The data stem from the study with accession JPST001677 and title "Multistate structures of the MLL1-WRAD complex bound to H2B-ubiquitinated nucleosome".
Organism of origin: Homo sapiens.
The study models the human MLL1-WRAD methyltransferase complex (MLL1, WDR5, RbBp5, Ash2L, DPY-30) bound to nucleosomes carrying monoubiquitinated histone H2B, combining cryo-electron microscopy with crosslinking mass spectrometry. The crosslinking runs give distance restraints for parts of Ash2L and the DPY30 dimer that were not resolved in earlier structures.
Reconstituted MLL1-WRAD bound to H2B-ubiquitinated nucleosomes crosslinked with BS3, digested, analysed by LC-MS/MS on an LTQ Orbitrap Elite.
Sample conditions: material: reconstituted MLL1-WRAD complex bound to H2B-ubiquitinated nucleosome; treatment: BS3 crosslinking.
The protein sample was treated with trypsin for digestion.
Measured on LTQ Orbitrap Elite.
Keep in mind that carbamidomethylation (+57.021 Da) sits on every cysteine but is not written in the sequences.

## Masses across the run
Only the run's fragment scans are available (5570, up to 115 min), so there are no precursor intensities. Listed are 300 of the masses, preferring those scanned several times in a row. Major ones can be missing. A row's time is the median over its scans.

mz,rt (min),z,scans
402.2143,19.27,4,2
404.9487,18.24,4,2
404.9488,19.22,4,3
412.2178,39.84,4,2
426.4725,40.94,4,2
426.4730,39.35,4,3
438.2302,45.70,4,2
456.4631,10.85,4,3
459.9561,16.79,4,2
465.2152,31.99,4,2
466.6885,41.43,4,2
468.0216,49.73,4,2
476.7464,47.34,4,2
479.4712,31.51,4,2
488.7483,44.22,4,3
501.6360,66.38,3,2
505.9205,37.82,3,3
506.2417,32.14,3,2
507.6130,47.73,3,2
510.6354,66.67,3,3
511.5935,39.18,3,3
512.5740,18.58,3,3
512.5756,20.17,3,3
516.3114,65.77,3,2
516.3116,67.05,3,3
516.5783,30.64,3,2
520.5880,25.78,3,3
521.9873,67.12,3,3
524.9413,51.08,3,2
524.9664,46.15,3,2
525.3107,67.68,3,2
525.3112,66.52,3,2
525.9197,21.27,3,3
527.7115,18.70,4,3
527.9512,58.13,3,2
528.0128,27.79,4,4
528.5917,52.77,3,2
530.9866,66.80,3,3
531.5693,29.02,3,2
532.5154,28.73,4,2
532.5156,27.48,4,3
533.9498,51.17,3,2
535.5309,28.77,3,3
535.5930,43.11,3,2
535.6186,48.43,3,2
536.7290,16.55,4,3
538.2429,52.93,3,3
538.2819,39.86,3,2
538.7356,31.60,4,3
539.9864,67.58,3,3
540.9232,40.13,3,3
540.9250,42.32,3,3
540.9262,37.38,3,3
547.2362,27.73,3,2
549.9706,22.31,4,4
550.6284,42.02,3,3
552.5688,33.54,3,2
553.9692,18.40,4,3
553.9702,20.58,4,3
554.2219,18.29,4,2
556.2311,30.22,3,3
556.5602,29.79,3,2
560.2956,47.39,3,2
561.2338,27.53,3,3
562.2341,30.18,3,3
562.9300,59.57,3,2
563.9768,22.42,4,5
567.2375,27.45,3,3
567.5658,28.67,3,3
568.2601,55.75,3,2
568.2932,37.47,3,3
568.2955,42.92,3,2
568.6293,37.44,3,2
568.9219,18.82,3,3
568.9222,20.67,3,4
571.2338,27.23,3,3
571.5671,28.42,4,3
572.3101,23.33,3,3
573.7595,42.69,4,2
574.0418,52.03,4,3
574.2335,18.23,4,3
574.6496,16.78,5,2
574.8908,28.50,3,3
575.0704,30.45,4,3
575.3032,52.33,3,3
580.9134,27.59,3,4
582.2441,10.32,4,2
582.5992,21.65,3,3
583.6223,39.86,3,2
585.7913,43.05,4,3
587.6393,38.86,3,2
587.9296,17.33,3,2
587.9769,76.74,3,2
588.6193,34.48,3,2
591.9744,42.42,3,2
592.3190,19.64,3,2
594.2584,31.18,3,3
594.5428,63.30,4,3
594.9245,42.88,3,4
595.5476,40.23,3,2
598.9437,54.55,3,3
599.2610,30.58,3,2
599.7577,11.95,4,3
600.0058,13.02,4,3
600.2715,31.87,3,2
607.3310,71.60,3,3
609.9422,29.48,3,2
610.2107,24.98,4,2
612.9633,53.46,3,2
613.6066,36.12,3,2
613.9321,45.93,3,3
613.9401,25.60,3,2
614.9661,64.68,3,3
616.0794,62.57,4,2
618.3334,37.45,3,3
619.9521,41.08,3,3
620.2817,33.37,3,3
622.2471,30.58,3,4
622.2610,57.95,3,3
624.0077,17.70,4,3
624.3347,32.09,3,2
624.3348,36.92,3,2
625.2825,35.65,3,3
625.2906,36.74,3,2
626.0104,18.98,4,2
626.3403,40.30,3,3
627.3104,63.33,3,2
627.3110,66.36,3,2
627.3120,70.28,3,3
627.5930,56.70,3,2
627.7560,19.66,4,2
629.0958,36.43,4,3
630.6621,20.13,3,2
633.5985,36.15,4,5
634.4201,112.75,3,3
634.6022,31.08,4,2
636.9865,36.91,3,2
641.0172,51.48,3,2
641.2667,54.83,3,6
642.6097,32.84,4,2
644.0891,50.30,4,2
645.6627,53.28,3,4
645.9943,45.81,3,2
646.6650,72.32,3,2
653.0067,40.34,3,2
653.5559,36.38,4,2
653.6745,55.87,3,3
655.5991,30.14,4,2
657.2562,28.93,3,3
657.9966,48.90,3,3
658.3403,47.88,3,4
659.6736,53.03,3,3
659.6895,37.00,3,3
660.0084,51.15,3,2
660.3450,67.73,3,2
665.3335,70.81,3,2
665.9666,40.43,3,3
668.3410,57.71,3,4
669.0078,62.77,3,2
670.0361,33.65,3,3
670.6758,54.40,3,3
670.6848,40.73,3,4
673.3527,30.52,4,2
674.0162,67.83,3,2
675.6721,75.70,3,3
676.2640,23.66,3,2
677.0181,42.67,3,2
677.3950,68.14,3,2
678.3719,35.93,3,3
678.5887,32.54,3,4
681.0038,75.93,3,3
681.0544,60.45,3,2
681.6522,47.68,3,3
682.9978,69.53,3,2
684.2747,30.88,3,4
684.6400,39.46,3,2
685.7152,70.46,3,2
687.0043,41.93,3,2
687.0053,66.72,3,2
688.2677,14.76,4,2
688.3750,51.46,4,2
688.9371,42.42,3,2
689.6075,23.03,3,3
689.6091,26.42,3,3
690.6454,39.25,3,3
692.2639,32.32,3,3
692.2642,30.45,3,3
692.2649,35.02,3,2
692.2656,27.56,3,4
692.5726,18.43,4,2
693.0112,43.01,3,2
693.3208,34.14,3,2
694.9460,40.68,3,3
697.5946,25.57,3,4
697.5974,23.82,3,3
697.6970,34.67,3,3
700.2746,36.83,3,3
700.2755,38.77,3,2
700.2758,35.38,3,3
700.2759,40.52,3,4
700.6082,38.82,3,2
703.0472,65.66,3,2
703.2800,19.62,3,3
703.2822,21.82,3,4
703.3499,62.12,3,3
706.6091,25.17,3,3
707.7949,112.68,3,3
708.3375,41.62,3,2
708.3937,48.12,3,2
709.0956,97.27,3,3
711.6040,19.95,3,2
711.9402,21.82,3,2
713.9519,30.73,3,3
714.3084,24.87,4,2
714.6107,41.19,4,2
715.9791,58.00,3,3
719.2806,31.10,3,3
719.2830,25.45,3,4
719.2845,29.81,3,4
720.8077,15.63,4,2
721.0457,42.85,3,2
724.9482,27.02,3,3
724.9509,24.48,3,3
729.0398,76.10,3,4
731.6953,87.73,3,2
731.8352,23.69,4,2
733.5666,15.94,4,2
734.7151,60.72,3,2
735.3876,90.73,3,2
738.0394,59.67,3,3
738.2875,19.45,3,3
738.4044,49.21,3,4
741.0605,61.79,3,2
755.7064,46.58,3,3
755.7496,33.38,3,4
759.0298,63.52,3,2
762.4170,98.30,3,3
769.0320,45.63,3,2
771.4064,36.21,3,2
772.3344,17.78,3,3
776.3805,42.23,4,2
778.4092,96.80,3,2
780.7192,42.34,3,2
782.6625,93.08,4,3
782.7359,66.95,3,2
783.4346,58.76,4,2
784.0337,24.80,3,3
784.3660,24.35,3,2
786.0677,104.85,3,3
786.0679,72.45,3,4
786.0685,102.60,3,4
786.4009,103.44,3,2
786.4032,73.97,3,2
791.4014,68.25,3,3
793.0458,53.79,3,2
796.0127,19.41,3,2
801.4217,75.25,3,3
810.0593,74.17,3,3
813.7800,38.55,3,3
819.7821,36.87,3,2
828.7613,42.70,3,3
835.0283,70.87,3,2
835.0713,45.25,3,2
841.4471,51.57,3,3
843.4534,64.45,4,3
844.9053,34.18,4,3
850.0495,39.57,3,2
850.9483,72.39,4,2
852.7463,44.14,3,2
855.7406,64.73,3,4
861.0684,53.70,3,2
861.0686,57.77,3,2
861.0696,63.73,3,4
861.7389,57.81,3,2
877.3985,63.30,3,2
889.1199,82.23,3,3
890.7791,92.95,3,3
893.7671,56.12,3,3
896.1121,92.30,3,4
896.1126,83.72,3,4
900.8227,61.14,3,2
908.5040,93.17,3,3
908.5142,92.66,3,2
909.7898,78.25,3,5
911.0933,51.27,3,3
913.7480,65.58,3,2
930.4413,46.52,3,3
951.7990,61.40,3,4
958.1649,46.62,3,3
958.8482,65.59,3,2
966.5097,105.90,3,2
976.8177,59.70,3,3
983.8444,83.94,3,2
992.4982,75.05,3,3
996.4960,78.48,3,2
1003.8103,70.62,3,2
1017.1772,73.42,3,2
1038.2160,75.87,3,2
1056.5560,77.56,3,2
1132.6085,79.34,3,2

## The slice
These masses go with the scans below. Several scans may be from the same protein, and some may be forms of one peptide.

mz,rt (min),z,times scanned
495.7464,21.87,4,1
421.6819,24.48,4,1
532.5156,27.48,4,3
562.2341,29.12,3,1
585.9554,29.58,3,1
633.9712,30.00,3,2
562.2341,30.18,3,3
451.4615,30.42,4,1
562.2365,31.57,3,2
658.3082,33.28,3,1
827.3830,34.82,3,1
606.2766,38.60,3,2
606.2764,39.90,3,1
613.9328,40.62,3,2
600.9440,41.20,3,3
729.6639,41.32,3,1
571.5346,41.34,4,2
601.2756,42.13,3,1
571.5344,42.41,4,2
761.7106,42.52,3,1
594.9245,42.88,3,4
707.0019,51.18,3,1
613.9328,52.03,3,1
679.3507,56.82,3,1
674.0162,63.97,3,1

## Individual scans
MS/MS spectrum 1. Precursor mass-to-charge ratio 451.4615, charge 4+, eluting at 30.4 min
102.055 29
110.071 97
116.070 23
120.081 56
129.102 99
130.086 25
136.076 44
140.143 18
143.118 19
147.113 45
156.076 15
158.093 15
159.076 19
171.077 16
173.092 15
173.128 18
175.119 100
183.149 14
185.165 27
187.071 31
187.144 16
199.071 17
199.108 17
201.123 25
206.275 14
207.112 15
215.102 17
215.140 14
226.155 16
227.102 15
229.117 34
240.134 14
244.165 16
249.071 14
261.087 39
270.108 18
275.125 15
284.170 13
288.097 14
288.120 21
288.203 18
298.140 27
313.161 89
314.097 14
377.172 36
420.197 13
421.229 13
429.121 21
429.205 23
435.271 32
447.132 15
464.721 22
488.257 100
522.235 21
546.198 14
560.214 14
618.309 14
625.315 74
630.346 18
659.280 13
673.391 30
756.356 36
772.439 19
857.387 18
Peak labels: 488.257 y5 | 175.119 y1 | 110.071 Imm-H | 313.161 y6++ | 625.315 y6 | 756.356 y7 | 229.117 b2 | 102.055 Imm-E | 201.123 a2 | 429.205 y8++ | 464.721 y9++ | 288.120 internal DAT | 522.235 y10++ | 270.108 internal DAT-H2O | 158.093 y1-NH3 | 447.132 internal DDSE | 560.214 b5 | 420.197 y8-H2O++ | 659.280 b6
Suggested sequence: IDDSEVVDATMHGNAAR at M+2
Posterior probability: 99%
From: Histone-lysine N-methyltransferase 2A (KMT2A, Q03164)

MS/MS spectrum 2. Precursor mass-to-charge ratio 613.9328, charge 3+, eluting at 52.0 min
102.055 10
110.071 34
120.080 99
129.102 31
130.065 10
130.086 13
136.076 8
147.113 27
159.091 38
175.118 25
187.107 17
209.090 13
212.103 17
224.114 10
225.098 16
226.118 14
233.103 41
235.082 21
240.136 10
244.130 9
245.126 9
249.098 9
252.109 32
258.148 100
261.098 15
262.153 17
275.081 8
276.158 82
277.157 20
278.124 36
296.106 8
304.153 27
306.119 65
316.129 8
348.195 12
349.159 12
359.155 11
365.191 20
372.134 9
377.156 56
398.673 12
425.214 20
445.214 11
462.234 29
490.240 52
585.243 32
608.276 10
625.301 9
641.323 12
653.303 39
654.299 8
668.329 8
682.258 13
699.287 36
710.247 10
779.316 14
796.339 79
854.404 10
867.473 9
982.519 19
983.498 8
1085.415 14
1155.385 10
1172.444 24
Peak labels: 120.080 Imm-F | 796.339 y6 | 699.287 y5 | 110.071 Imm-H | 585.243 y4 | 175.118 y1 | 1172.444 y9 | 425.214 y3 | 365.191 internal INH | 262.153 y2 | 1085.415 y8 | 779.316 y6-NH3 | 682.258 y5-NH3 | 398.673 y6++ | 102.055 Imm-E | 372.134 internal PNC | 245.126 y2-NH3 | 136.076 Imm-Y
Suggested sequence: RFINHSCEPNCYSR
Posterior probability: 90%
From: Histone-lysine N-methyltransferase 2A (KMT2A, Q03164)

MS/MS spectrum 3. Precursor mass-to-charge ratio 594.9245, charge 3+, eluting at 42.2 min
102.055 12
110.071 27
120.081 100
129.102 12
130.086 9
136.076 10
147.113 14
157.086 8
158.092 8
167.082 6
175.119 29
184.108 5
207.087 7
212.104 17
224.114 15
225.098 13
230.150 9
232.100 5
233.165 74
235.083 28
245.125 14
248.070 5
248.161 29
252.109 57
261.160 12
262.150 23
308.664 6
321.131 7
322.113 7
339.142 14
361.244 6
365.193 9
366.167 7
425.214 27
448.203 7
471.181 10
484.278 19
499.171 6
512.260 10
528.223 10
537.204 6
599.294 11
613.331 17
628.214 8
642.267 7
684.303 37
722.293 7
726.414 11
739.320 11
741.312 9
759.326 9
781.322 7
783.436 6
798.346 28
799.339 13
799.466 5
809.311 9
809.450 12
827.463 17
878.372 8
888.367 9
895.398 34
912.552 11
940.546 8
Peak labels: 120.081 Imm-F | 233.165 a2 | 684.303 y5 | 895.398 y7 | 798.346 y6 | 110.071 Imm-H | 339.142 internal NHS | 261.160 b2 | 102.055 Imm-E | 599.294 b5 | 136.076 Imm-Y | 512.260 b4 | 888.367 b7 | 741.312 b6-H2O | 365.193 internal INH | 759.326 b6 | 878.372 y7-NH3 | 781.322 y6-NH3 | 448.203 y7++ | 321.131 internal NHS-H2O | 499.171 internal NHSC
Suggested sequence: FINHSCEPNCYSRV
Posterior probability: 99%
From: Histone-lysine N-methyltransferase 2A (KMT2A, Q03164)

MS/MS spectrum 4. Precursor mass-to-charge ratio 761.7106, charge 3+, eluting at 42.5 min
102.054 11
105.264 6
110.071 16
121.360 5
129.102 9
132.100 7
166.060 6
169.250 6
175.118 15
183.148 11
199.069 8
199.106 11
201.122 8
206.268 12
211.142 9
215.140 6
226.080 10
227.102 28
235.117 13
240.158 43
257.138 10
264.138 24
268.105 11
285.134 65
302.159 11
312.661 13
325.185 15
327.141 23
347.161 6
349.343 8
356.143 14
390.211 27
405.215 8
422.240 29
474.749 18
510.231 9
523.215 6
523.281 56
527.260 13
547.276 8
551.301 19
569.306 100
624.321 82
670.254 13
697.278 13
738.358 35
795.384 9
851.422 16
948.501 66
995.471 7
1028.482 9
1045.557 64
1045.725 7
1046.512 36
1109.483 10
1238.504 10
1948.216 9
Peak labels: 624.321 y6 | 948.501 y9 | 285.134 internal FH | 1045.557 y10 | 523.281 y10++ | 1046.512 b19-NH3++ | 738.358 y7 | 422.240 internal PPLN | 227.102 internal PE | 390.211 y4 | 264.138 y5++ | 474.749 y9++ | 110.071 Imm-H | 325.185 b5-NH3++ | 175.118 y1 | 356.143 internal PEE | 312.661 y6++ | 527.260 y5 | 235.117 internal PH | 199.106 internal PE-CO | 102.054 Imm-E | 183.148 internal PL-CO | 257.138 internal FH-CO | 211.142 internal PL
Suggested sequence: RFHKPEEANEPPLNPHGSAR
Posterior probability: 90%
From: Histone-lysine N-methyltransferase 2A (KMT2A, Q03164)

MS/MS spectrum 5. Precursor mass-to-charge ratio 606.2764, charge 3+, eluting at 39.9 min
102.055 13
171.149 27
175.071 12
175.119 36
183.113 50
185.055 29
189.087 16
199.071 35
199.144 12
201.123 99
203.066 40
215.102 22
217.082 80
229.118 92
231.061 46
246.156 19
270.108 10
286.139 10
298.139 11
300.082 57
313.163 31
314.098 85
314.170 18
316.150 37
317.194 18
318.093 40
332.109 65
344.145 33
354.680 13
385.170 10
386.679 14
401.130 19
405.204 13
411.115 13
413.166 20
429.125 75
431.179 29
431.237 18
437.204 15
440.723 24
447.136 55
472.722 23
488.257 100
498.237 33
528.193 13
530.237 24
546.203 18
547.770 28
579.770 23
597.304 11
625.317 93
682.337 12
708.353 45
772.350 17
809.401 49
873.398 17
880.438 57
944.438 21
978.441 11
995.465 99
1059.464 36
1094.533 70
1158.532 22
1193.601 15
Peak labels: 488.257 y5 | 995.465 y10-CH4SO | 201.123 a2 | 625.317 y6 | 229.118 b2 | 314.098 internal DSE-H2O | 1094.533 y11-CH4SO | 332.109 internal DSE | 880.438 y9-CH4SO | 300.082 internal DDS-H2O | 447.136 internal DDSE | 809.401 y8-CH4SO | 708.353 y7-CH4SO | 318.093 internal DDS | 316.150 a3 | 1059.464 y10 | 175.119 y1 | 498.237 y10-CH4SO++ | 344.145 b3 | 313.163 y6++ | 431.179 b4 | 547.770 y11-CH4SO++ | 530.237 y10++ | 440.723 y9-CH4SO++ | 472.722 y9++ | 579.770 y11++ | 1158.532 y11 | 413.166 b4-H2O | 246.156 y2 | 317.194 y3 | 314.170 internal VVD | 431.237 y4 | 772.350 y7 | 437.204 y8++ | 1193.601 y12-CH4SO | 386.679 y7++ | 102.055 Imm-E | 405.204 y8-CH4SO++ | 354.680 y7-CH4SO++ | 286.139 internal VDA
Suggested sequence: IDDSEVVDATM[+15.9949]HGNAAR
Posterior probability: 99%
From: Histone-lysine N-methyltransferase 2A (KMT2A, Q03164)

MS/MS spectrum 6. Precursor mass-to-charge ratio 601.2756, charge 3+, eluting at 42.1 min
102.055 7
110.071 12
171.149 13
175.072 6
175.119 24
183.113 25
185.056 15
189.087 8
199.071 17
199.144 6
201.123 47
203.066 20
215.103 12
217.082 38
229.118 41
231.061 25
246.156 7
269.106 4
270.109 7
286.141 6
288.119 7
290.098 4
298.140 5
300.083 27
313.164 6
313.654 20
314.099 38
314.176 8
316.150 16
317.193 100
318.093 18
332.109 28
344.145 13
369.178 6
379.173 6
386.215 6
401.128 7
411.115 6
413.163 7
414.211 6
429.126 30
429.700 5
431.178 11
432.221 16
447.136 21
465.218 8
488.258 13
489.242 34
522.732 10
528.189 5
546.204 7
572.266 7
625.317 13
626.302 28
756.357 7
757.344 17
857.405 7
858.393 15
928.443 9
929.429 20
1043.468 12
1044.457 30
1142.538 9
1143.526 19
Compared with scan 5, the neutral mass is about 15.00 Da lighter. Shared peaks include scan 5's b2, b3, b4, y1, y2 and y3. Moved by the same mass, divided by the ion's charge: scan 5's y7 to 757.344, y7++ to 379.173, y8++ to 429.700, y9++ to 465.218, y10 to 1044.457.
Peak labels: 317.193 y3 | 201.123 a2 | 229.118 b2 | 217.082 internal SE | 314.099 internal DSE-H2O | 489.242 y5 | 1044.457 y10 | 332.109 internal DSE | 626.302 y6 | 300.083 internal DDS-H2O | 231.061 internal DD | 175.119 y1 | 447.136 internal DDSE | 313.654 y6++ | 203.066 internal DS | 929.429 y9 | 1143.526 y11 | 318.093 internal DDS | 199.071 internal SE-H2O | 757.344 y7 | 432.221 y4 | 316.150 a3 | 185.056 internal DS-H2O | 858.393 y8 | 344.145 b3 | 171.149 internal VV-CO | 110.071 Imm-H | 215.103 internal VD | 431.178 b4 | 522.732 y10++ | 465.218 y9++ | 189.087 internal SE-CO | 288.119 internal DAT | 572.266 y11++ | 102.055 Imm-E | 270.109 internal DAT-H2O | 413.163 b4-H2O | 246.156 y2 | 286.141 internal VDA | 414.211 y4-H2O | 199.144 internal VV | 379.173 y7++ | 175.072 internal DS-CO | 429.700 y8++ | 269.106 internal MH
Suggested sequence: IDDSEVVDATMHGN[+0.9840]AAR
Posterior probability: 99%
From: Histone-lysine N-methyltransferase 2A (KMT2A, Q03164)

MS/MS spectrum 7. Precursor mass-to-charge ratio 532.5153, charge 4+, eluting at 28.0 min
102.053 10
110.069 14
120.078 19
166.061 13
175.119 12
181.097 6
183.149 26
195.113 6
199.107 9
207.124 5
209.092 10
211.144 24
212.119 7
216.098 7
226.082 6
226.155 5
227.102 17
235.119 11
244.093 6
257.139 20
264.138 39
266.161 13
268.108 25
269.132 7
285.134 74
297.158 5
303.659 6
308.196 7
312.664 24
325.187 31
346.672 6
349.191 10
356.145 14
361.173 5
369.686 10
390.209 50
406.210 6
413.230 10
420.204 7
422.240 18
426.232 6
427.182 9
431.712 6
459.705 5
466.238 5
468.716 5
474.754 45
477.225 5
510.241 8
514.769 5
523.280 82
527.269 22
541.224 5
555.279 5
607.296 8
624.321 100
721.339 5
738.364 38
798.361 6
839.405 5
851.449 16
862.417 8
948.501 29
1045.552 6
Relative to scan 4, this peptide measures about 156.08 Da lighter. Shared peaks include that scan's y5++, y6, y6++, y7, y9, y9++, y10 and y10++.
Peak labels: 624.321 y6 | 523.280 y10++ | 285.134 b2 | 390.209 y4 | 474.754 y9++ | 264.138 y5++ | 738.364 y7 | 325.187 internal PLN | 948.501 y9 | 183.149 internal PL-CO | 312.664 y6++ | 211.144 internal PL | 527.269 y5 | 257.139 a2 | 422.240 internal PPLN | 227.102 internal PE | 851.449 y8 | 356.145 internal PEE | 266.161 internal HK | 175.119 y1 | 235.119 internal PH | 209.092 internal PE-H2O | 369.686 y7++ | 413.230 b3 | 349.191 y10+++ | 427.182 internal PEEA | 199.107 internal PE-CO | 510.241 y5-NH3 | 607.296 y6-NH3 | 308.196 internal PPL | 420.204 b7++ | 216.098 internal GSA | 303.659 y6-H2O++ | 226.082 internal NE-H2O | 244.093 internal NE | 195.113 internal PP | 1045.552 y10 | 426.232 y8++ | 477.225 b8++ | 721.339 y7-NH3 | 207.124 internal PH-CO | 361.173 y7-NH3++ | 514.769 y10-NH3++ | 226.155 internal KP | 466.238 y9-NH3++ | 541.224 internal PEEAN | 839.405 b7 | 468.716 b8-NH3++
Suggested sequence: FHKPEEANEPPLNPHGSAR
Posterior probability: 99%
From: Histone-lysine N-methyltransferase 2A (KMT2A, Q03164)

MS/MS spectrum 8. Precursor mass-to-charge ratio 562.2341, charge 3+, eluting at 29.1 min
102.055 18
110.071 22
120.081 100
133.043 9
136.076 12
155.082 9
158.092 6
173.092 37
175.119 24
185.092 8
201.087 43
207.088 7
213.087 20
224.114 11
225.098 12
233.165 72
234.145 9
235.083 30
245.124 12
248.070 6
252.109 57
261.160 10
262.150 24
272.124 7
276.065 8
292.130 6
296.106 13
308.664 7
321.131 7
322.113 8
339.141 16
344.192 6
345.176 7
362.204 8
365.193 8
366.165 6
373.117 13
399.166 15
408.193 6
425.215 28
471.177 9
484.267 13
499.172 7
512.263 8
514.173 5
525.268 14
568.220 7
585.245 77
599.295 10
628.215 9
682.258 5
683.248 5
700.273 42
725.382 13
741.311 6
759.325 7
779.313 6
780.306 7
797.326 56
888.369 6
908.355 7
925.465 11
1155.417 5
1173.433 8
Relative to scan 3, the neutral mass is about 98.07 Da lighter. Recurring here: scan 3's b2, b4, b5, b6 and b7. Shifted by that mass, divided by the ion's charge: scan 3's y6 to 700.273 (y5 here), y7 to 797.326 (y6 here), y7++ to 399.166 (y6++ here).
Peak labels: 120.081 Imm-F | 585.245 y4 | 233.165 a2 | 252.109 internal NH | 797.326 y6 | 700.273 y5 | 425.215 y3 | 175.119 y1 | 262.150 y2 | 110.071 Imm-H | 213.087 internal PN[+0.9840] | 102.055 Imm-E | 339.141 internal NHS | 399.166 y6++ | 373.117 internal PN[+0.9840]C | 484.267 a4 | 136.076 Imm-Y | 245.124 y2-NH3 | 225.098 internal HS | 224.114 internal NH-CO | 599.295 b5 | 261.160 b2 | 133.043 Imm-C(cam) | 365.193 internal INH | 512.263 b4 | 1173.433 y9 | 276.065 internal N[+0.9840]C | 185.092 internal PN[+0.9840]-CO | 568.220 y4-NH3 | 321.131 internal NHS-H2O | 759.325 b6 | 207.088 internal HS-H2O | 499.172 internal NHSC | 780.306 y6-NH3 | 908.355 y7-H2O | 741.311 b6-H2O | 888.369 b7 | 248.070 internal SC | 779.313 y6-H2O | 158.092 y1-NH3 | 408.193 y3-NH3 | 682.258 y5-H2O | 514.173 internal HSCE | 683.248 y5-NH3 | 1155.417 y9-H2O
Suggested sequence: FINHSCEPN[+0.9840]CYSR
Posterior probability: 99%
From: Histone-lysine N-methyltransferase 2A (KMT2A, Q03164)

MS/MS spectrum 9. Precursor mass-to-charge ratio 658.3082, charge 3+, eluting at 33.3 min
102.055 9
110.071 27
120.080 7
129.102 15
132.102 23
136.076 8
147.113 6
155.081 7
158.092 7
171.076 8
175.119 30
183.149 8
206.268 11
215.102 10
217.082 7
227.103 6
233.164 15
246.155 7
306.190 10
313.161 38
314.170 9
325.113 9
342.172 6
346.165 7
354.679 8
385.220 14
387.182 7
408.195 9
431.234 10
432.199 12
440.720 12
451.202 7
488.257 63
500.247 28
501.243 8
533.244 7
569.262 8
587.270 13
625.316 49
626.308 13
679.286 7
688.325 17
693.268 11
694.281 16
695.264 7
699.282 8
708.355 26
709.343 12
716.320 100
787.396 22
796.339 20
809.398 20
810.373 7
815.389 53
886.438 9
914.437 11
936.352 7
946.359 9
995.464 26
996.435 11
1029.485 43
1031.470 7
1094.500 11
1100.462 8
Compared with scan 5, this peptide measures about 156.10 Da heavier. The peaks in common include that scan's y1, y2, y4, y5, y6 and y6++. Moved by the same mass: that scan's b2 to 385.220 (b3 here), b3 to 500.247 (b4 here), b4 to 587.270 (b5 here).
Peak labels: 716.320 b6 | 488.257 y5 | 815.389 b7 | 625.316 y6 | 1029.485 b9 | 313.161 y6++ | 175.119 y1 | 500.247 b4 | 110.071 Imm-H | 708.355 y7-CH4SO | 995.464 y10-CH4SO | 787.396 a7 | 809.398 y8-CH4SO | 688.325 a6 | 385.220 b3 | 587.270 b5 | 215.102 internal VD | 431.234 y4 | 408.195 b7++ | 102.055 Imm-E | 314.170 internal VVD | 569.262 b5-H2O | 246.155 y2 | 217.082 internal SE | 158.092 y1-NH3
Suggested sequence: RIDDSEVVDATM[+15.9949]HGNAAR
Posterior probability: 99%
From: Histone-lysine N-methyltransferase 2A (KMT2A, Q03164)

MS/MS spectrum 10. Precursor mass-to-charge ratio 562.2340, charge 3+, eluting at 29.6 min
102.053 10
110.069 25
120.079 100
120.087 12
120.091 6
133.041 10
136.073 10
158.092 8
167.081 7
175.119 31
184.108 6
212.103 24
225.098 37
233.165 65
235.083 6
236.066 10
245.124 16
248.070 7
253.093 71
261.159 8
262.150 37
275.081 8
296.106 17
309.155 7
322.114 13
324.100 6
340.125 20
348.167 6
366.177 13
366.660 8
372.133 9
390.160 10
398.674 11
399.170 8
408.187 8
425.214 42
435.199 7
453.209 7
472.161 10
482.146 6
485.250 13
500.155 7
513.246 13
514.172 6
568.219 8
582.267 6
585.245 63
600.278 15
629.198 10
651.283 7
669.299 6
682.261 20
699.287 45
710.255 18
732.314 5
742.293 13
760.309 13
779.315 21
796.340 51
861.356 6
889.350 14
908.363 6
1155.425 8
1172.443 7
The same precursor as scan 8. A modification may sit on another residue here, which would move the fragments between the two sites. Shared peaks include scan 8's b2, y1, y2, y3 and y4.
Peak labels: 120.079 Imm-F | 253.093 internal N[+0.9840]H | 233.165 a2 | 585.245 y4 | 796.340 y6 | 699.287 y5 | 425.214 y3 | 262.150 y2 | 225.098 internal HS | 175.119 y1 | 110.069 Imm-H | 212.103 internal PN | 779.315 y6-NH3 | 340.125 internal N[+0.9840]HS | 682.261 y5-NH3 | 296.106 internal CY-CO | 245.124 y2-NH3 | 600.278 b5 | 889.350 b7 | 742.293 b6-H2O | 485.250 a4 | 322.114 internal N[+0.9840]HS-H2O | 513.246 b4 | 760.309 b6 | 366.177 internal IN[+0.9840]H | 398.674 y6++ | 136.073 Imm-Y | 390.160 y6-NH3++ | 372.133 internal PNC | 568.219 y4-NH3 | 1155.425 y9-NH3 | 158.092 y1-NH3 | 261.159 b2 | 408.187 y3-NH3 | 275.081 internal NC | 248.070 internal SC | 500.155 internal N[+0.9840]HSC | 453.209 internal IN[+0.9840]HS | 1172.443 y9 | 184.108 internal PN-CO | 908.363 y7-NH3 | 514.172 internal HSCE | 861.356 a7 | 582.267 b5-H2O | 324.100 internal CY | 732.314 a6
Suggested sequence: FIN[+0.9840]HSCEPNCYSR
Posterior probability: 95%
From: Histone-lysine N-methyltransferase 2A (KMT2A, Q03164)

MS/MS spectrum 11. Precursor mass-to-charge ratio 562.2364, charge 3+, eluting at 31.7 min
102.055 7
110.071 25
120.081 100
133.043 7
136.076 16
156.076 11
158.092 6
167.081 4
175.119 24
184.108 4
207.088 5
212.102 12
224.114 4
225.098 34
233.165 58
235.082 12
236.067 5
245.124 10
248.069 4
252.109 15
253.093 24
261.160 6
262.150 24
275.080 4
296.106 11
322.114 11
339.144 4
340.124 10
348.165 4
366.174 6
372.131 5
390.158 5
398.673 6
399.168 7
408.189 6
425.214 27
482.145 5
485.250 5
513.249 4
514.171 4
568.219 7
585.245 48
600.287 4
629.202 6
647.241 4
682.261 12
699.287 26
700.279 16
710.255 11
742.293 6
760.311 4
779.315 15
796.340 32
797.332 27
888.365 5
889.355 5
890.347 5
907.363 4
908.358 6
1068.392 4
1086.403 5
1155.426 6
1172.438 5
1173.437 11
The same precursor as scan 8, but 3 min later. A modification may sit on another residue here, which would move the fragments between the two sites. Recurring here: scan 8's b2, y1, y2, y3 and y4.
Peak labels: 120.081 Imm-F | 233.165 a2 | 585.245 y4 | 225.098 internal HS | 796.340 y6 | 425.214 y3 | 699.287 y5 | 110.071 Imm-H | 262.150 y2 | 175.119 y1 | 253.093 internal N[+0.9840]H | 136.076 Imm-Y | 779.315 y6-NH3 | 212.102 internal PN | 682.261 y5-NH3 | 322.114 internal N[+0.9840]HS-H2O | 340.124 internal N[+0.9840]HS | 245.124 y2-NH3 | 133.043 Imm-C(cam) | 102.055 Imm-E | 568.219 y4-NH3 | 366.174 internal IN[+0.9840]H | 158.092 y1-NH3 | 1155.426 y9-NH3 | 742.293 b6-H2O | 398.673 y6++ | 261.160 b2 | 908.358 y7-NH3 | 408.189 y3-NH3 | 1172.438 y9 | 372.131 internal PNC | 390.158 y6-NH3++ | 485.250 a4 | 207.088 internal HS-H2O | 889.355 b7 | 275.080 internal NC | 248.069 internal SC | 514.171 internal HSCE | 760.311 b6 | 513.249 b4 | 184.108 internal PN-CO | 1068.392 y8-NH3
Suggested sequence: FIN[+0.9840]HSCEPNCYSR
Posterior probability: 95%
From: Histone-lysine N-methyltransferase 2A (KMT2A, Q03164)

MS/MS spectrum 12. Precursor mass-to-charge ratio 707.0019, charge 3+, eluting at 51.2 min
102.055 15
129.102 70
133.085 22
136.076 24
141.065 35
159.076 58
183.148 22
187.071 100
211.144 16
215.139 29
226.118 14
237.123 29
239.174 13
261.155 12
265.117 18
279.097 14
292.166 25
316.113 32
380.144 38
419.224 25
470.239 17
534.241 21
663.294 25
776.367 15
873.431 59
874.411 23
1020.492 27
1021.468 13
Peak labels: 187.071 b2 | 129.102 y1-H2O | 873.431 y8 | 159.076 a2 | 380.144 internal TYD | 316.113 b3 | 237.123 internal TY-CO | 215.139 internal LT | 1020.492 y9 | 292.166 internal YK | 663.294 y6 | 419.224 y4 | 136.076 Imm-Y | 183.148 internal PI-CO | 265.117 internal TY | 211.144 internal PI | 102.055 Imm-E | 279.097 internal YD | 261.155 y2
Suggested sequence: GEELTYDYKFPIEDASNK
Posterior probability: 99%
From: Histone-lysine N-methyltransferase 2A (KMT2A, Q03164) (or a close relative)

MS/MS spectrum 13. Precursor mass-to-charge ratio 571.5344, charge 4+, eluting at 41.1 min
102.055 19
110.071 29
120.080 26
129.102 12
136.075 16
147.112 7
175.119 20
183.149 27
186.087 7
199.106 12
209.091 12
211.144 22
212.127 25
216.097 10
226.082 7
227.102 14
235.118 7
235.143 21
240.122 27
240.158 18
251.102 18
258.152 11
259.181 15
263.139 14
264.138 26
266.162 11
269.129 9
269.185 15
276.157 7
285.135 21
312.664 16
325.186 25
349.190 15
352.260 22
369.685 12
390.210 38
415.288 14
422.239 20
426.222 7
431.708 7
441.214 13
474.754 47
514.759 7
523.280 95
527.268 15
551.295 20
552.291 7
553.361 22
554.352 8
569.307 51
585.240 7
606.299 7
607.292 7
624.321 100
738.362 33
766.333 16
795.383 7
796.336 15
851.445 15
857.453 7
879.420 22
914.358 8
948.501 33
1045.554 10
Same neutral mass as scan 4, in a different charge state. Shared peaks include that scan's y5++, y6, y6++, y7, y9, y9++, y10 and y10++.
Peak labels: 624.321 y6 | 523.280 y10++ | 474.754 y9++ | 390.210 y4 | 738.362 y7 | 948.501 y9 | 110.071 Imm-H | 183.149 internal PL-CO | 120.080 Imm-F | 264.138 y5++ | 325.186 b5-NH3++ | 211.144 internal PL | 285.135 internal FH | 175.119 y1 | 422.239 internal PPLN | 102.055 Imm-E | 312.664 y6++ | 527.268 y5 | 851.445 y8 | 349.190 y10+++ | 227.102 internal PE | 369.685 y7++ | 209.091 internal PE-H2O | 199.106 internal PE-CO | 266.162 internal HK | 1045.554 y10 | 216.097 internal GSA | 607.292 y6-NH3 | 235.118 internal PH | 186.087 internal AN
Suggested sequence: RFHKPEEANEPPLNPHGSAR
Posterior probability: 90%
From: Histone-lysine N-methyltransferase 2A (KMT2A, Q03164)

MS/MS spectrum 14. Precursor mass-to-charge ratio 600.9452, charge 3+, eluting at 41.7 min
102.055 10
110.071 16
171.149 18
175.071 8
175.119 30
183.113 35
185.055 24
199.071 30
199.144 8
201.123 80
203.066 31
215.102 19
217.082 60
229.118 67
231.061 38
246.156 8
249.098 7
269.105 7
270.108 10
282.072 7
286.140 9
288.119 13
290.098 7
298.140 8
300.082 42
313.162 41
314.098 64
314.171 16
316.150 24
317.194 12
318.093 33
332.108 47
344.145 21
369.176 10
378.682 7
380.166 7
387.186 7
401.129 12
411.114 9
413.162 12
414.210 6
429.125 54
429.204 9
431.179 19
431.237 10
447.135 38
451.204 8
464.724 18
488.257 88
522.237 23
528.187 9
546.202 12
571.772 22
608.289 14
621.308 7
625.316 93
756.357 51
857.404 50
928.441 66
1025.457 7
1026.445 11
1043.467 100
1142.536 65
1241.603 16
Compared with scan 6, the neutral mass is about 0.99 Da lighter. Shared peaks include that scan's b2, b3, b4, y1, y2 and y3. Shifted by that mass, divided by the ion's charge: that scan's y4 to 431.237, y5 to 488.257, y6 to 625.316, y6++ to 313.162, y7 to 756.357.
Peak labels: 1043.467 y10 | 625.316 y6 | 488.257 y5 | 201.123 a2 | 229.118 b2 | 928.441 y9 | 1142.536 y11 | 314.098 internal DSE-H2O | 217.082 internal SE | 756.357 y7 | 857.404 y8 | 332.108 internal DSE | 300.082 internal DDS-H2O | 313.162 y6++ | 231.061 internal DD | 447.135 internal DDSE | 318.093 internal DDS | 203.066 internal DS | 199.071 internal SE-H2O | 175.119 y1 | 185.055 internal DS-H2O | 316.150 a3 | 522.237 y10++ | 571.772 y11++ | 344.145 b3 | 431.179 b4 | 215.102 internal VD | 171.149 internal VV-CO | 464.724 y9++ | 110.071 Imm-H | 314.171 internal VVD | 1241.603 y12 | 608.289 y6-NH3 | 288.119 internal DAT | 317.194 y3 | 413.162 b4-H2O | 1026.445 y10-NH3 | 270.108 internal DAT-H2O | 102.055 Imm-E | 431.237 y4 | 286.140 internal VDA | 429.204 y8++ | 175.071 internal DS-CO | 199.144 internal VV | 246.156 y2 | 378.682 y7++ | 1025.457 y10-H2O | 380.166 internal HGNA | 621.308 y12++ | 387.186 internal VDAT | 269.105 internal MH | 414.210 y4-NH3
Suggested sequence: IDDSEVVDATMHGNAAR
Posterior probability: 99%
From: Histone-lysine N-methyltransferase 2A (KMT2A, Q03164)

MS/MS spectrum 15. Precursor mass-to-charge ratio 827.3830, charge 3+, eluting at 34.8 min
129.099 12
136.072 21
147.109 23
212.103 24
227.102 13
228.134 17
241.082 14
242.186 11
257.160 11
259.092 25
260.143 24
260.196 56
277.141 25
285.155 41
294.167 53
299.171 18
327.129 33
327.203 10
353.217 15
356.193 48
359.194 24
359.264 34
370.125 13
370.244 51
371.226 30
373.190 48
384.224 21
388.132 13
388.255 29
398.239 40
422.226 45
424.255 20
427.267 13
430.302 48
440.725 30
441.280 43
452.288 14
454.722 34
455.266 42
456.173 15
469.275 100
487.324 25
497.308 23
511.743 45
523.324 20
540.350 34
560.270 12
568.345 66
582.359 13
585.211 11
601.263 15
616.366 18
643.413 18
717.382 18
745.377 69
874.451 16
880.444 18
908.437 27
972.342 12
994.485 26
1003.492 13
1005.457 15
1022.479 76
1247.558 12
Peak labels: 1022.479 b8 | 745.377 b6 | 260.196 y2 | 294.167 b2 | 370.244 y3-H2O | 373.190 b6++ | 422.226 b3 | 511.743 b8++ | 454.722 b7++ | 327.129 internal PND | 371.226 y3-NH3 | 388.255 y3 | 908.437 b7 | 994.485 a8 | 277.141 b2-NH3 | 487.324 y4 | 260.143 b4++ | 717.382 a6 | 880.444 a7 | 616.366 y5 | 874.451 y7 | 601.263 internal PPEYN | 1005.457 b8-NH3 | 456.173 internal PNDE | 388.132 internal EEE | 370.125 internal EEE-H2O | 1003.492 y8 | 560.270 b9++ | 1247.558 y10 | 585.211 internal PNDEE | 242.186 y2-H2O
Suggested sequence: HRQPPEYNPNDEEEEEVQLK
Posterior probability: 99%
From: Histone-lysine N-methyltransferase 2A (KMT2A, Q03164)

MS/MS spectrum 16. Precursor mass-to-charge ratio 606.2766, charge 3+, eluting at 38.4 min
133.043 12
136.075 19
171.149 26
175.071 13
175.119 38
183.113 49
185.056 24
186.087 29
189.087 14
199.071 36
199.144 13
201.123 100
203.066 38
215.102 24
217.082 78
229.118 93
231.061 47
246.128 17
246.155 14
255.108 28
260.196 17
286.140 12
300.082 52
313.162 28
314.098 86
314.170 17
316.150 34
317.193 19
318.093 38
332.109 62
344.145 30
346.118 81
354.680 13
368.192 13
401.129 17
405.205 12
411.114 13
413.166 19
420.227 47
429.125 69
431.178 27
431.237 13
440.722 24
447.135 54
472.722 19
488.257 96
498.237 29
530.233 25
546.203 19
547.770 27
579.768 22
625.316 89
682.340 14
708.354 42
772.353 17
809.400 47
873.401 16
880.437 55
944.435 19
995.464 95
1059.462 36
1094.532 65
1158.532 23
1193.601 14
The same precursor as scan 5, but 2 min earlier. Shared peaks include that scan's y6, y6++, y7, y9++, y10, y10++, y11 and y11++.
Peak labels: 201.123 a2 | 488.257 y5 | 995.464 y10-CH4SO | 229.118 b2 | 625.316 y6 | 314.098 internal DSE-H2O | 1094.532 y11-CH4SO | 332.109 internal DSE | 880.437 y9-CH4SO | 447.135 internal DDSE | 300.082 internal DDS-H2O | 809.400 y8-CH4SO | 708.354 y7-CH4SO | 318.093 internal DDS | 175.119 y1 | 1059.462 y10 | 316.150 a3 | 344.145 b3 | 498.237 y10-CH4SO++ | 313.162 y6++ | 547.770 y11-CH4SO++ | 431.178 b4 | 530.233 y10++ | 440.722 y9-CH4SO++ | 1158.532 y11 | 579.768 y11++ | 317.193 y3 | 413.166 b4-H2O | 472.722 y9++ | 772.353 y7 | 314.170 internal VVD | 873.401 y8 | 246.155 y2 | 1193.601 y12-CH4SO | 431.237 y4 | 286.140 internal VDA
Suggested sequence: IDDSEVVDATM[+15.9949]HGNAAR
Posterior probability: 99%
From: Histone-lysine N-methyltransferase 2A (KMT2A, Q03164)

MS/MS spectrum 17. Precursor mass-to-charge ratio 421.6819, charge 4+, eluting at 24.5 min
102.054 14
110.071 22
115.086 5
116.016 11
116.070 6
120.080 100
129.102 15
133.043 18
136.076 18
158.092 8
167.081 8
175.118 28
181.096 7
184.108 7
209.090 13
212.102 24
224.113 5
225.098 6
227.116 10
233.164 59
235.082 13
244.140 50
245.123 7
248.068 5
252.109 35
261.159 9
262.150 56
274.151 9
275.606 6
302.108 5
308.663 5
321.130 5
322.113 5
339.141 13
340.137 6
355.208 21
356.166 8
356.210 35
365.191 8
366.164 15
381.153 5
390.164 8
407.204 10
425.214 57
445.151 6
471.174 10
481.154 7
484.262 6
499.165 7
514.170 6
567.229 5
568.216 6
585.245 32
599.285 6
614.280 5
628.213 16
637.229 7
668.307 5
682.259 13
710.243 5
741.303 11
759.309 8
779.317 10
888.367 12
Against scan 10, this peptide measures about 0.98 Da lighter. Recurring here: scan 10's b2, y1, y2, y3 and y4. Shifted by that mass: scan 10's b5 to 599.285, b6 to 759.309, b7 to 888.367.
Peak labels: 120.080 Imm-F | 233.164 a2 | 425.214 y3 | 262.150 y2 | 244.140 y2-H2O | 252.109 internal NH | 585.245 y4 | 175.118 y1 | 212.102 internal PN | 110.071 Imm-H | 136.076 Imm-Y | 133.043 Imm-C(cam) | 102.054 Imm-E | 682.259 y5-NH3 | 339.141 internal NHS | 888.367 b7 | 741.303 b6-H2O | 779.317 y6-NH3 | 407.204 y3-H2O | 261.159 b2 | 390.164 y6-NH3++ | 365.191 internal INH | 158.092 y1-NH3 | 759.309 b6 | 184.108 internal PN-CO | 245.123 y2-NH3 | 568.216 y4-NH3 | 599.285 b5 | 225.098 internal HS | 514.170 internal HSCE | 567.229 y4-H2O | 248.068 internal SC | 224.113 internal NH-CO | 321.130 internal NHS-H2O
Suggested sequence: FINHSCEPNCYSR
Posterior probability: 99%
From: Histone-lysine N-methyltransferase 2A (KMT2A, Q03164)

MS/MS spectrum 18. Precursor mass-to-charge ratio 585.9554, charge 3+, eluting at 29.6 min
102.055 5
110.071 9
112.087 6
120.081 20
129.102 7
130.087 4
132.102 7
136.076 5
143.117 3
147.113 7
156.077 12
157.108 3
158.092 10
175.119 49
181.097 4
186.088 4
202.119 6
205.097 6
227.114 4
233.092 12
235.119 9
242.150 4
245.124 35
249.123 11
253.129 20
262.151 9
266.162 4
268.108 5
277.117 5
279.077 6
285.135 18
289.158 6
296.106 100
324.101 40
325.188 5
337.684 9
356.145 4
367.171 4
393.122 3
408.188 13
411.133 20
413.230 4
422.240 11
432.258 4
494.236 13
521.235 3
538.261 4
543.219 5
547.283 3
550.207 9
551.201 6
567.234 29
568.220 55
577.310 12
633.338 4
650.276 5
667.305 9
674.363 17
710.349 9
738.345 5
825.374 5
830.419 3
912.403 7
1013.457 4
Against scan 7, this peptide measures about 371.19 Da lighter. Shared peaks include scan 7's b2 and b3. Shifted by that mass, divided by the ion's charge: scan 7's y5 to 156.077 (y1 here), y6 to 253.129 (y2 here), y7 to 367.171 (y3 here), y9 to 577.310 (y5 here), y9++ to 289.158 (y5++ here).
Peak labels: 120.081 Imm-F | 253.129 y2 | 285.135 b2 | 674.363 y6 | 156.077 y1 | 577.310 y5 | 235.119 y2-H2O | 110.071 Imm-H | 337.684 y6++ | 289.158 y5++ | 102.055 Imm-E | 413.230 b3 | 367.171 y3
Suggested sequence: FHKPEEANEPPLNPH
Posterior probability: 99%
From: Histone-lysine N-methyltransferase 2A (KMT2A, Q03164)

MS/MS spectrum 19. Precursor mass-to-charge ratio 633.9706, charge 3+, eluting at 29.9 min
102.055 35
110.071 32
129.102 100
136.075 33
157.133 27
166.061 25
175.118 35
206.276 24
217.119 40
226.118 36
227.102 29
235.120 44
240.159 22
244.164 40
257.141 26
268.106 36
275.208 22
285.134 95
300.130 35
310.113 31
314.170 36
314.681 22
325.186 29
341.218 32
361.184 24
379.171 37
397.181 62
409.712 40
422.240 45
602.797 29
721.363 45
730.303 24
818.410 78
Compared with scan 18, the neutral mass is about 144.05 Da heavier. The peaks in common include scan 18's b2. Moved by the same mass, divided by the ion's charge: scan 18's y1 to 300.130 (y3 here), y2 to 397.181 (y4 here), y5 to 721.363 (y7 here), y5++ to 361.184 (y7++ here), y6 to 818.410 (y8 here).
Peak labels: 285.134 b2 | 818.410 y8 | 397.181 y4 | 721.363 y7 | 422.240 internal PPLN | 409.712 y8++ | 379.171 y4-H2O | 102.055 Imm-E | 300.130 y3 | 110.071 Imm-H | 325.186 internal PLN | 257.141 a2 | 361.184 y7++
Suggested sequence: FHKPEEANEPPLNPHGS
Posterior probability: 90%
From: Histone-lysine N-methyltransferase 2A (KMT2A, Q03164)

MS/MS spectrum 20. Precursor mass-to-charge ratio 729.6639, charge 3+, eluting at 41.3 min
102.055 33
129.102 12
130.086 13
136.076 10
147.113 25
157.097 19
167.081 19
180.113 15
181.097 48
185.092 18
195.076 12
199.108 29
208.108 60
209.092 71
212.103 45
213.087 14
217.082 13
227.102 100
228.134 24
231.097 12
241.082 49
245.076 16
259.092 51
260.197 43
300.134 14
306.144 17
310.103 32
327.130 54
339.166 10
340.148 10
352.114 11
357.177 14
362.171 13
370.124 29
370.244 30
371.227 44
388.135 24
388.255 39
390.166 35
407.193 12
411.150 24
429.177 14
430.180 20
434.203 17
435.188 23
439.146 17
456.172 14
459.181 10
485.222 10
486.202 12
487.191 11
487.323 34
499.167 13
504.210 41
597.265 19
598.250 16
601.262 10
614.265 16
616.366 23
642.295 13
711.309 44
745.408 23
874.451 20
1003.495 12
Against scan 15, this peptide measures about 293.16 Da lighter. Shared peaks include that scan's y2, y3, y4, y5, y7 and y8.
Peak labels: 209.092 b2-NH3 | 208.108 b2-H2O | 327.130 internal PND | 711.309 b6-H2O | 371.227 y3-NH3 | 260.197 y2 | 504.210 internal PEYN | 388.255 y3 | 390.166 internal PEY | 487.323 y4 | 102.055 Imm-E | 370.244 y3-H2O | 370.124 internal EEE-H2O | 147.113 y1 | 388.135 internal EEE | 745.408 y6 | 435.188 b4-NH3 | 616.366 y5 | 874.451 y7 | 597.265 b5-H2O | 306.144 b3-NH3 | 434.203 b4-H2O | 598.250 b5-NH3 | 456.172 internal PNDE | 357.177 internal EVQ | 130.086 y1-NH3 | 129.102 y1-H2O | 1003.495 y8 | 601.262 internal PPEYN | 136.076 Imm-Y | 339.166 internal EVQ-H2O
Suggested sequence: QPPEYNPNDEEEEEVQLK
Posterior probability: 90%
From: Histone-lysine N-methyltransferase 2A (KMT2A, Q03164)

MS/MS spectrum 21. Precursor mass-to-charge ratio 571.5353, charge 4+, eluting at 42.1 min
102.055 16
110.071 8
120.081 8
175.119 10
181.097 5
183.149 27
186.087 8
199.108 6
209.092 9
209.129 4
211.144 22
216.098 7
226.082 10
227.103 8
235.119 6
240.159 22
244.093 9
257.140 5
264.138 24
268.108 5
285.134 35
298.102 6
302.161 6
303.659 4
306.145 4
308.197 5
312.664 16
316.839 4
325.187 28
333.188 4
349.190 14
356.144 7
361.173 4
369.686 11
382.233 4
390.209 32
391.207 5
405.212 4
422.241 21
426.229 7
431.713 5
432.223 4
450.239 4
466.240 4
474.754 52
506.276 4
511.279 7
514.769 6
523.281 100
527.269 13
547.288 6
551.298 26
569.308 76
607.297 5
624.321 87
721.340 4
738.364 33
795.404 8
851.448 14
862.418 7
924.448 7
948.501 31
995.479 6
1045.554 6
Same neutral mass as scan 4, in a different charge state and at about the same time. Recurring here: scan 4's y5++, y6, y6++, y7, y9, y9++, y10 and y10++.
Peak labels: 523.281 y10++ | 624.321 y6 | 474.754 y9++ | 285.134 internal FH | 738.364 y7 | 390.209 y4 | 948.501 y9 | 325.187 internal PLN | 183.149 internal PL-CO | 264.138 y5++ | 211.144 internal PL | 422.241 internal PPLN | 312.664 y6++ | 102.055 Imm-E | 851.448 y8 | 349.190 y10+++ | 527.269 y5 | 369.686 y7++ | 175.119 y1 | 226.082 internal NE-H2O | 209.092 internal PE-H2O | 244.093 internal NE | 227.103 internal PE | 186.087 internal AN | 110.071 Imm-H | 120.081 Imm-F | 216.098 internal GSA | 356.144 internal PEE | 426.229 y8++ | 1045.554 y10 | 199.108 internal PE-CO | 514.769 y10-NH3++ | 235.119 internal PH | 607.297 y6-NH3 | 308.197 internal PPL | 257.140 internal FH-CO | 333.188 y3 | 316.839 y9+++ | 303.659 y6-H2O++ | 721.340 y7-NH3 | 466.240 y9-NH3++ | 361.173 y7-NH3++
Suggested sequence: RFHKPEEANEPPLNPHGSAR
Posterior probability: 90%
From: Histone-lysine N-methyltransferase 2A (KMT2A, Q03164)

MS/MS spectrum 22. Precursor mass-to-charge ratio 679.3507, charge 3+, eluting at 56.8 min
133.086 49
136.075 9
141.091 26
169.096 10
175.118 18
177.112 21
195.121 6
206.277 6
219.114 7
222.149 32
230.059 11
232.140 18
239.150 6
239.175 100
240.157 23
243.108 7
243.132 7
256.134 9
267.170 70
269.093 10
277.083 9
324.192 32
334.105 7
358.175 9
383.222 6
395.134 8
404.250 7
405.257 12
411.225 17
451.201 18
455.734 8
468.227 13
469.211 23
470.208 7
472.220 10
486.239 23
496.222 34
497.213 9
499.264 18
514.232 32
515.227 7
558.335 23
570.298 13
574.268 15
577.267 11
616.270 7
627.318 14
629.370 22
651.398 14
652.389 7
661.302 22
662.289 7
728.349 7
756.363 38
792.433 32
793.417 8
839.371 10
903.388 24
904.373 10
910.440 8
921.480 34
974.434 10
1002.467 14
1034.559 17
Peak labels: 756.363 b7 | 921.480 y8 | 792.433 y7 | 903.388 b8 | 558.335 y5 | 629.370 y6 | 175.118 y1 | 499.264 b4 | 1034.559 y9 | 627.318 b6 | 1002.467 b9 | 570.298 b5 | 136.075 Imm-Y | 334.105 internal GEM[+15.9949] | 243.108 internal AGN
Suggested sequence: RNIDAGEM[+15.9949]VIEYAGNVIR
Posterior probability: 99%
From: Histone-lysine N-methyltransferase 2A (KMT2A, Q03164)

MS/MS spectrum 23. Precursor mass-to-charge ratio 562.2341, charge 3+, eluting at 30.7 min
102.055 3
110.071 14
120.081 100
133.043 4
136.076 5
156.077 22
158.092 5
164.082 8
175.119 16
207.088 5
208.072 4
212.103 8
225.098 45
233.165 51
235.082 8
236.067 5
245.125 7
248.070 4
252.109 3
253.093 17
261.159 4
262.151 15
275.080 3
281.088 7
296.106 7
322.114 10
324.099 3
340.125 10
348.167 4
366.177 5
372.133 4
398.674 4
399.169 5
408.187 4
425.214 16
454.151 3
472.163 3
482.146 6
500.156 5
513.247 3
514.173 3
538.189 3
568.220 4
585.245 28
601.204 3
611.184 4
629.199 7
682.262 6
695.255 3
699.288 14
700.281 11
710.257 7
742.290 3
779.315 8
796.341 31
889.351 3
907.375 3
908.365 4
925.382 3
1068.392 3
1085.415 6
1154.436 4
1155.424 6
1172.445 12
Same precursor as scan 8, but 2 min later. A modification may sit on another residue here, which would move the fragments between the two sites. The peaks in common include that scan's b2, y1, y2, y3 and y4.
Peak labels: 120.081 Imm-F | 233.165 a2 | 225.098 internal HS | 796.341 y6 | 585.245 y4 | 253.093 internal N[+0.9840]H | 425.214 y3 | 175.119 y1 | 262.151 y2 | 110.071 Imm-H | 699.288 y5 | 1172.445 y9 | 322.114 internal N[+0.9840]HS-H2O | 340.125 internal N[+0.9840]HS | 779.315 y6-NH3 | 212.103 internal PN | 296.106 internal CY-CO | 245.125 y2-NH3 | 682.262 y5-NH3 | 1155.424 y9-NH3 | 1085.415 y8 | 207.088 internal HS-H2O | 136.076 Imm-Y | 500.156 internal N[+0.9840]HSC | 158.092 y1-NH3 | 366.177 internal IN[+0.9840]H | 261.159 b2 | 372.133 internal PNC | 398.674 y6++ | 248.070 internal SC | 133.043 Imm-C(cam) | 568.220 y4-NH3 | 908.365 y7-NH3 | 408.187 y3-NH3 | 1154.436 y9-H2O | 925.382 y7 | 513.247 b4 | 102.055 Imm-E | 514.173 internal HSCE | 907.375 y7-H2O | 889.351 b7 | 275.080 internal NC | 1068.392 y8-NH3 | 324.099 internal CY
Suggested sequence: FIN[+0.9840]HSCEPNCYSR
Posterior probability: 95%
From: Histone-lysine N-methyltransferase 2A (KMT2A, Q03164)

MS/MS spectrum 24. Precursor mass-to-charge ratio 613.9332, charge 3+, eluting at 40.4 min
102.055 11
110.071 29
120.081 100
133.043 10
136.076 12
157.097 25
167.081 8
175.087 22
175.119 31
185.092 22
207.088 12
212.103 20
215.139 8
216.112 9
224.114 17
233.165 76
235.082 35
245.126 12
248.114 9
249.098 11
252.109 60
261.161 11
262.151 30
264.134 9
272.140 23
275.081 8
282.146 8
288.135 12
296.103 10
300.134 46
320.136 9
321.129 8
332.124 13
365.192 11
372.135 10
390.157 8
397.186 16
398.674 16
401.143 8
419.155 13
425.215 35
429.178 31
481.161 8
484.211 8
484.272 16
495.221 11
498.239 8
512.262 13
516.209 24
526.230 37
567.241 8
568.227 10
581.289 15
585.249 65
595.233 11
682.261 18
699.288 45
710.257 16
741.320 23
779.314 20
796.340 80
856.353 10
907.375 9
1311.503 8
Same precursor as scan 2, but 12 min earlier. Recurring here: scan 2's y1, y2, y3, y4, y5, y6 and y6++.
Peak labels: 120.081 Imm-F | 796.340 y6 | 585.249 y4 | 699.288 y5 | 425.215 y3 | 175.119 y1 | 262.151 y2 | 110.071 Imm-H | 779.314 y6-NH3 | 682.261 y5-NH3 | 398.674 y6++ | 512.262 internal FINH | 136.076 Imm-Y | 245.126 y2-NH3 | 102.055 Imm-E | 365.192 internal INH | 372.135 internal PNC | 133.043 Imm-C(cam) | 907.375 y7-H2O | 390.157 y6-NH3++
Suggested sequence: RFINHSCEPNCYSR
Posterior probability: 90%
From: Histone-lysine N-methyltransferase 2A (KMT2A, Q03164)

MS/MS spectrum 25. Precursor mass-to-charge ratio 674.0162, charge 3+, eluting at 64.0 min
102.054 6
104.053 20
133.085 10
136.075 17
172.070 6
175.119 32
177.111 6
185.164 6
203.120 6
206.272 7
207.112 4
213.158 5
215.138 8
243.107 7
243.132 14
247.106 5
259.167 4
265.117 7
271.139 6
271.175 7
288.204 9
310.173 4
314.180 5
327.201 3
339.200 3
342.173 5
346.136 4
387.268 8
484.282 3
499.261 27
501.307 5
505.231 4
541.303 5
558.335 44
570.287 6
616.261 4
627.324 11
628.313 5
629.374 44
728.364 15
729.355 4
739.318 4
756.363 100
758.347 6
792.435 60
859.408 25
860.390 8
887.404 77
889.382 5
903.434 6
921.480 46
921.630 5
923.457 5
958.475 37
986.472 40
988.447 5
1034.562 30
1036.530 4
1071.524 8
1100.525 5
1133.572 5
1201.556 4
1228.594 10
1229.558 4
Relative to scan 22, the neutral mass is about 16.00 Da lighter. Recurring here: scan 22's b6, b7, y1, y5, y6, y7, y8 and y9. Shifted by that mass: scan 22's b8 to 887.404, b9 to 986.472.
Peak labels: 756.363 b7 | 887.404 b8 | 792.435 y7 | 921.480 y8 | 558.335 y5 | 629.374 y6 | 986.472 b9 | 958.475 a9 | 175.119 y1 | 1034.562 y9 | 499.261 b4 | 859.408 a8 | 104.053 Imm-M | 136.075 Imm-Y | 728.364 a7 | 243.132 internal IE | 627.324 b6 | 1228.594 b11 | 288.204 y2 | 387.268 y3 | 215.138 internal IE-CO | 271.175 y2-NH3 | 243.107 internal AGN | 185.164 internal VI-CO | 271.139 internal GNV | 102.054 Imm-E | 172.070 internal GN | 213.158 internal VI | 541.303 y5-NH3 | 923.457 b17++ | 484.282 y4-NH3 | 327.201 internal NVI
Suggested sequence: RNIDAGEMVIEYAGNVIR
Posterior probability: 99%
From: Histone-lysine N-methyltransferase 2A (KMT2A, Q03164)

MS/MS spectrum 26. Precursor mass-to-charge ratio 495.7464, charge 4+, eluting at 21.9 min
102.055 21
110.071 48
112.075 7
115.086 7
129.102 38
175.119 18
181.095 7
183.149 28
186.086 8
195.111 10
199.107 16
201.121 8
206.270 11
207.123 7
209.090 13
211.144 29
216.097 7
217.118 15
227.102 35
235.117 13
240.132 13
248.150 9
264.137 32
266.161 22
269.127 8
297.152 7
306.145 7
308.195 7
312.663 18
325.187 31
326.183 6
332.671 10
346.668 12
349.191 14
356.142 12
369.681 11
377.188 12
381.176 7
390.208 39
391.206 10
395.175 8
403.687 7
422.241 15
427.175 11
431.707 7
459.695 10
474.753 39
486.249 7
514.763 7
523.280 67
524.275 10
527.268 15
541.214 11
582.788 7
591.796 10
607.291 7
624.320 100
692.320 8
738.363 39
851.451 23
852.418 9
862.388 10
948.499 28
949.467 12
Relative to scan 7, this peptide measures about 147.08 Da lighter. Shared peaks include scan 7's y6++, y7, y7++, y8, y9, y9++, y10++ and y10+++. Moved by the same mass, divided by the ion's charge: scan 7's b3 to 266.161 (b2 here), b7++ to 346.668 (b6++ here).
Peak labels: 624.320 y6 | 523.280 y10++ | 110.071 Imm-H | 738.363 y7 | 390.208 y4 | 474.753 y9++ | 227.102 internal PE | 264.137 y5++ | 325.187 internal PLN | 211.144 internal PL | 948.499 y9 | 183.149 internal PL-CO | 851.451 y8 | 266.161 b2 | 102.055 Imm-E | 312.663 y6++ | 175.119 y1 | 199.107 internal PE-CO | 527.268 y5 | 422.241 internal PPLN | 349.191 y10+++ | 209.090 internal PE-H2O | 235.117 internal PH | 356.142 internal PEE | 346.668 b6++ | 369.681 y7++ | 195.111 internal PP | 248.150 b2-H2O | 186.086 internal AN | 395.175 b7-NH3++ | 308.195 internal PPL | 207.123 internal PH-CO | 216.097 internal GSA | 607.291 y6-NH3 | 514.763 y10-NH3++
Suggested sequence: HKPEEANEPPLNPHGSAR
Posterior probability: 98%
From: Histone-lysine N-methyltransferase 2A (KMT2A, Q03164)

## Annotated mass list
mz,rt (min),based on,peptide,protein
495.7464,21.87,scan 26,HKPEEANEPPLNPHGSAR,KMT2A
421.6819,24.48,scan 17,FINHSCEPNCYSR,KMT2A
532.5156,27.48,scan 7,FHKPEEANEPPLNPHGSAR,KMT2A
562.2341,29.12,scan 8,FINHSCEPN[+0.9840]CYSR,KMT2A
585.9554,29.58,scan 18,FHKPEEANEPPLNPH,KMT2A
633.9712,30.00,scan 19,FHKPEEANEPPLNPHGS,KMT2A
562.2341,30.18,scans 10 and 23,FIN[+0.9840]HSCEPNCYSR,KMT2A
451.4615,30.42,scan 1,IDDSEVVDATMHGNAAR at M+2,KMT2A
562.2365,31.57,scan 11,FIN[+0.9840]HSCEPNCYSR,KMT2A
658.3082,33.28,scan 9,RIDDSEVVDATM[+15.9949]HGNAAR,KMT2A
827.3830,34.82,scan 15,HRQPPEYNPNDEEEEEVQLK,KMT2A
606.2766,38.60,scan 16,IDDSEVVDATM[+15.9949]HGNAAR,KMT2A
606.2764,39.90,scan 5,IDDSEVVDATM[+15.9949]HGNAAR,KMT2A
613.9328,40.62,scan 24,RFINHSCEPNCYSR,KMT2A
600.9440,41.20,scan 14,IDDSEVVDATMHGNAAR,KMT2A
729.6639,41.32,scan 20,QPPEYNPNDEEEEEVQLK,KMT2A
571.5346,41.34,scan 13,RFHKPEEANEPPLNPHGSAR,KMT2A
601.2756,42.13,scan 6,IDDSEVVDATMHGN[+0.9840]AAR,KMT2A
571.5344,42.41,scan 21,RFHKPEEANEPPLNPHGSAR,KMT2A
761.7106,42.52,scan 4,RFHKPEEANEPPLNPHGSAR,KMT2A
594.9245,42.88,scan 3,FINHSCEPNCYSRV,KMT2A
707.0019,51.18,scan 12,GEELTYDYKFPIEDASNK,KMT2A (or a close relative)
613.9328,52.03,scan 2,RFINHSCEPNCYSR,KMT2A
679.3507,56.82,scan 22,RNIDAGEM[+15.9949]VIEYAGNVIR,KMT2A
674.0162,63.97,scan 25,RNIDAGEMVIEYAGNVIR,KMT2A

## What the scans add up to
- Scans 1, 2, 3, 4, 5, 6, 7, 8, 9, 10, 11, 12, 13, 14, 15, 16, 17, 18, 19, 20, 21, 22, 23, 24, 25 and 26: 14 peptides of Histone-lysine N-methyltransferase 2A (KMT2A, Q03164). These scans cover residues 3746-3765, 3785-3804, 3847-3864, 3886-3917 and 3937-3954 of its 3969 residues. 1 of the peptides could also come from a close relative.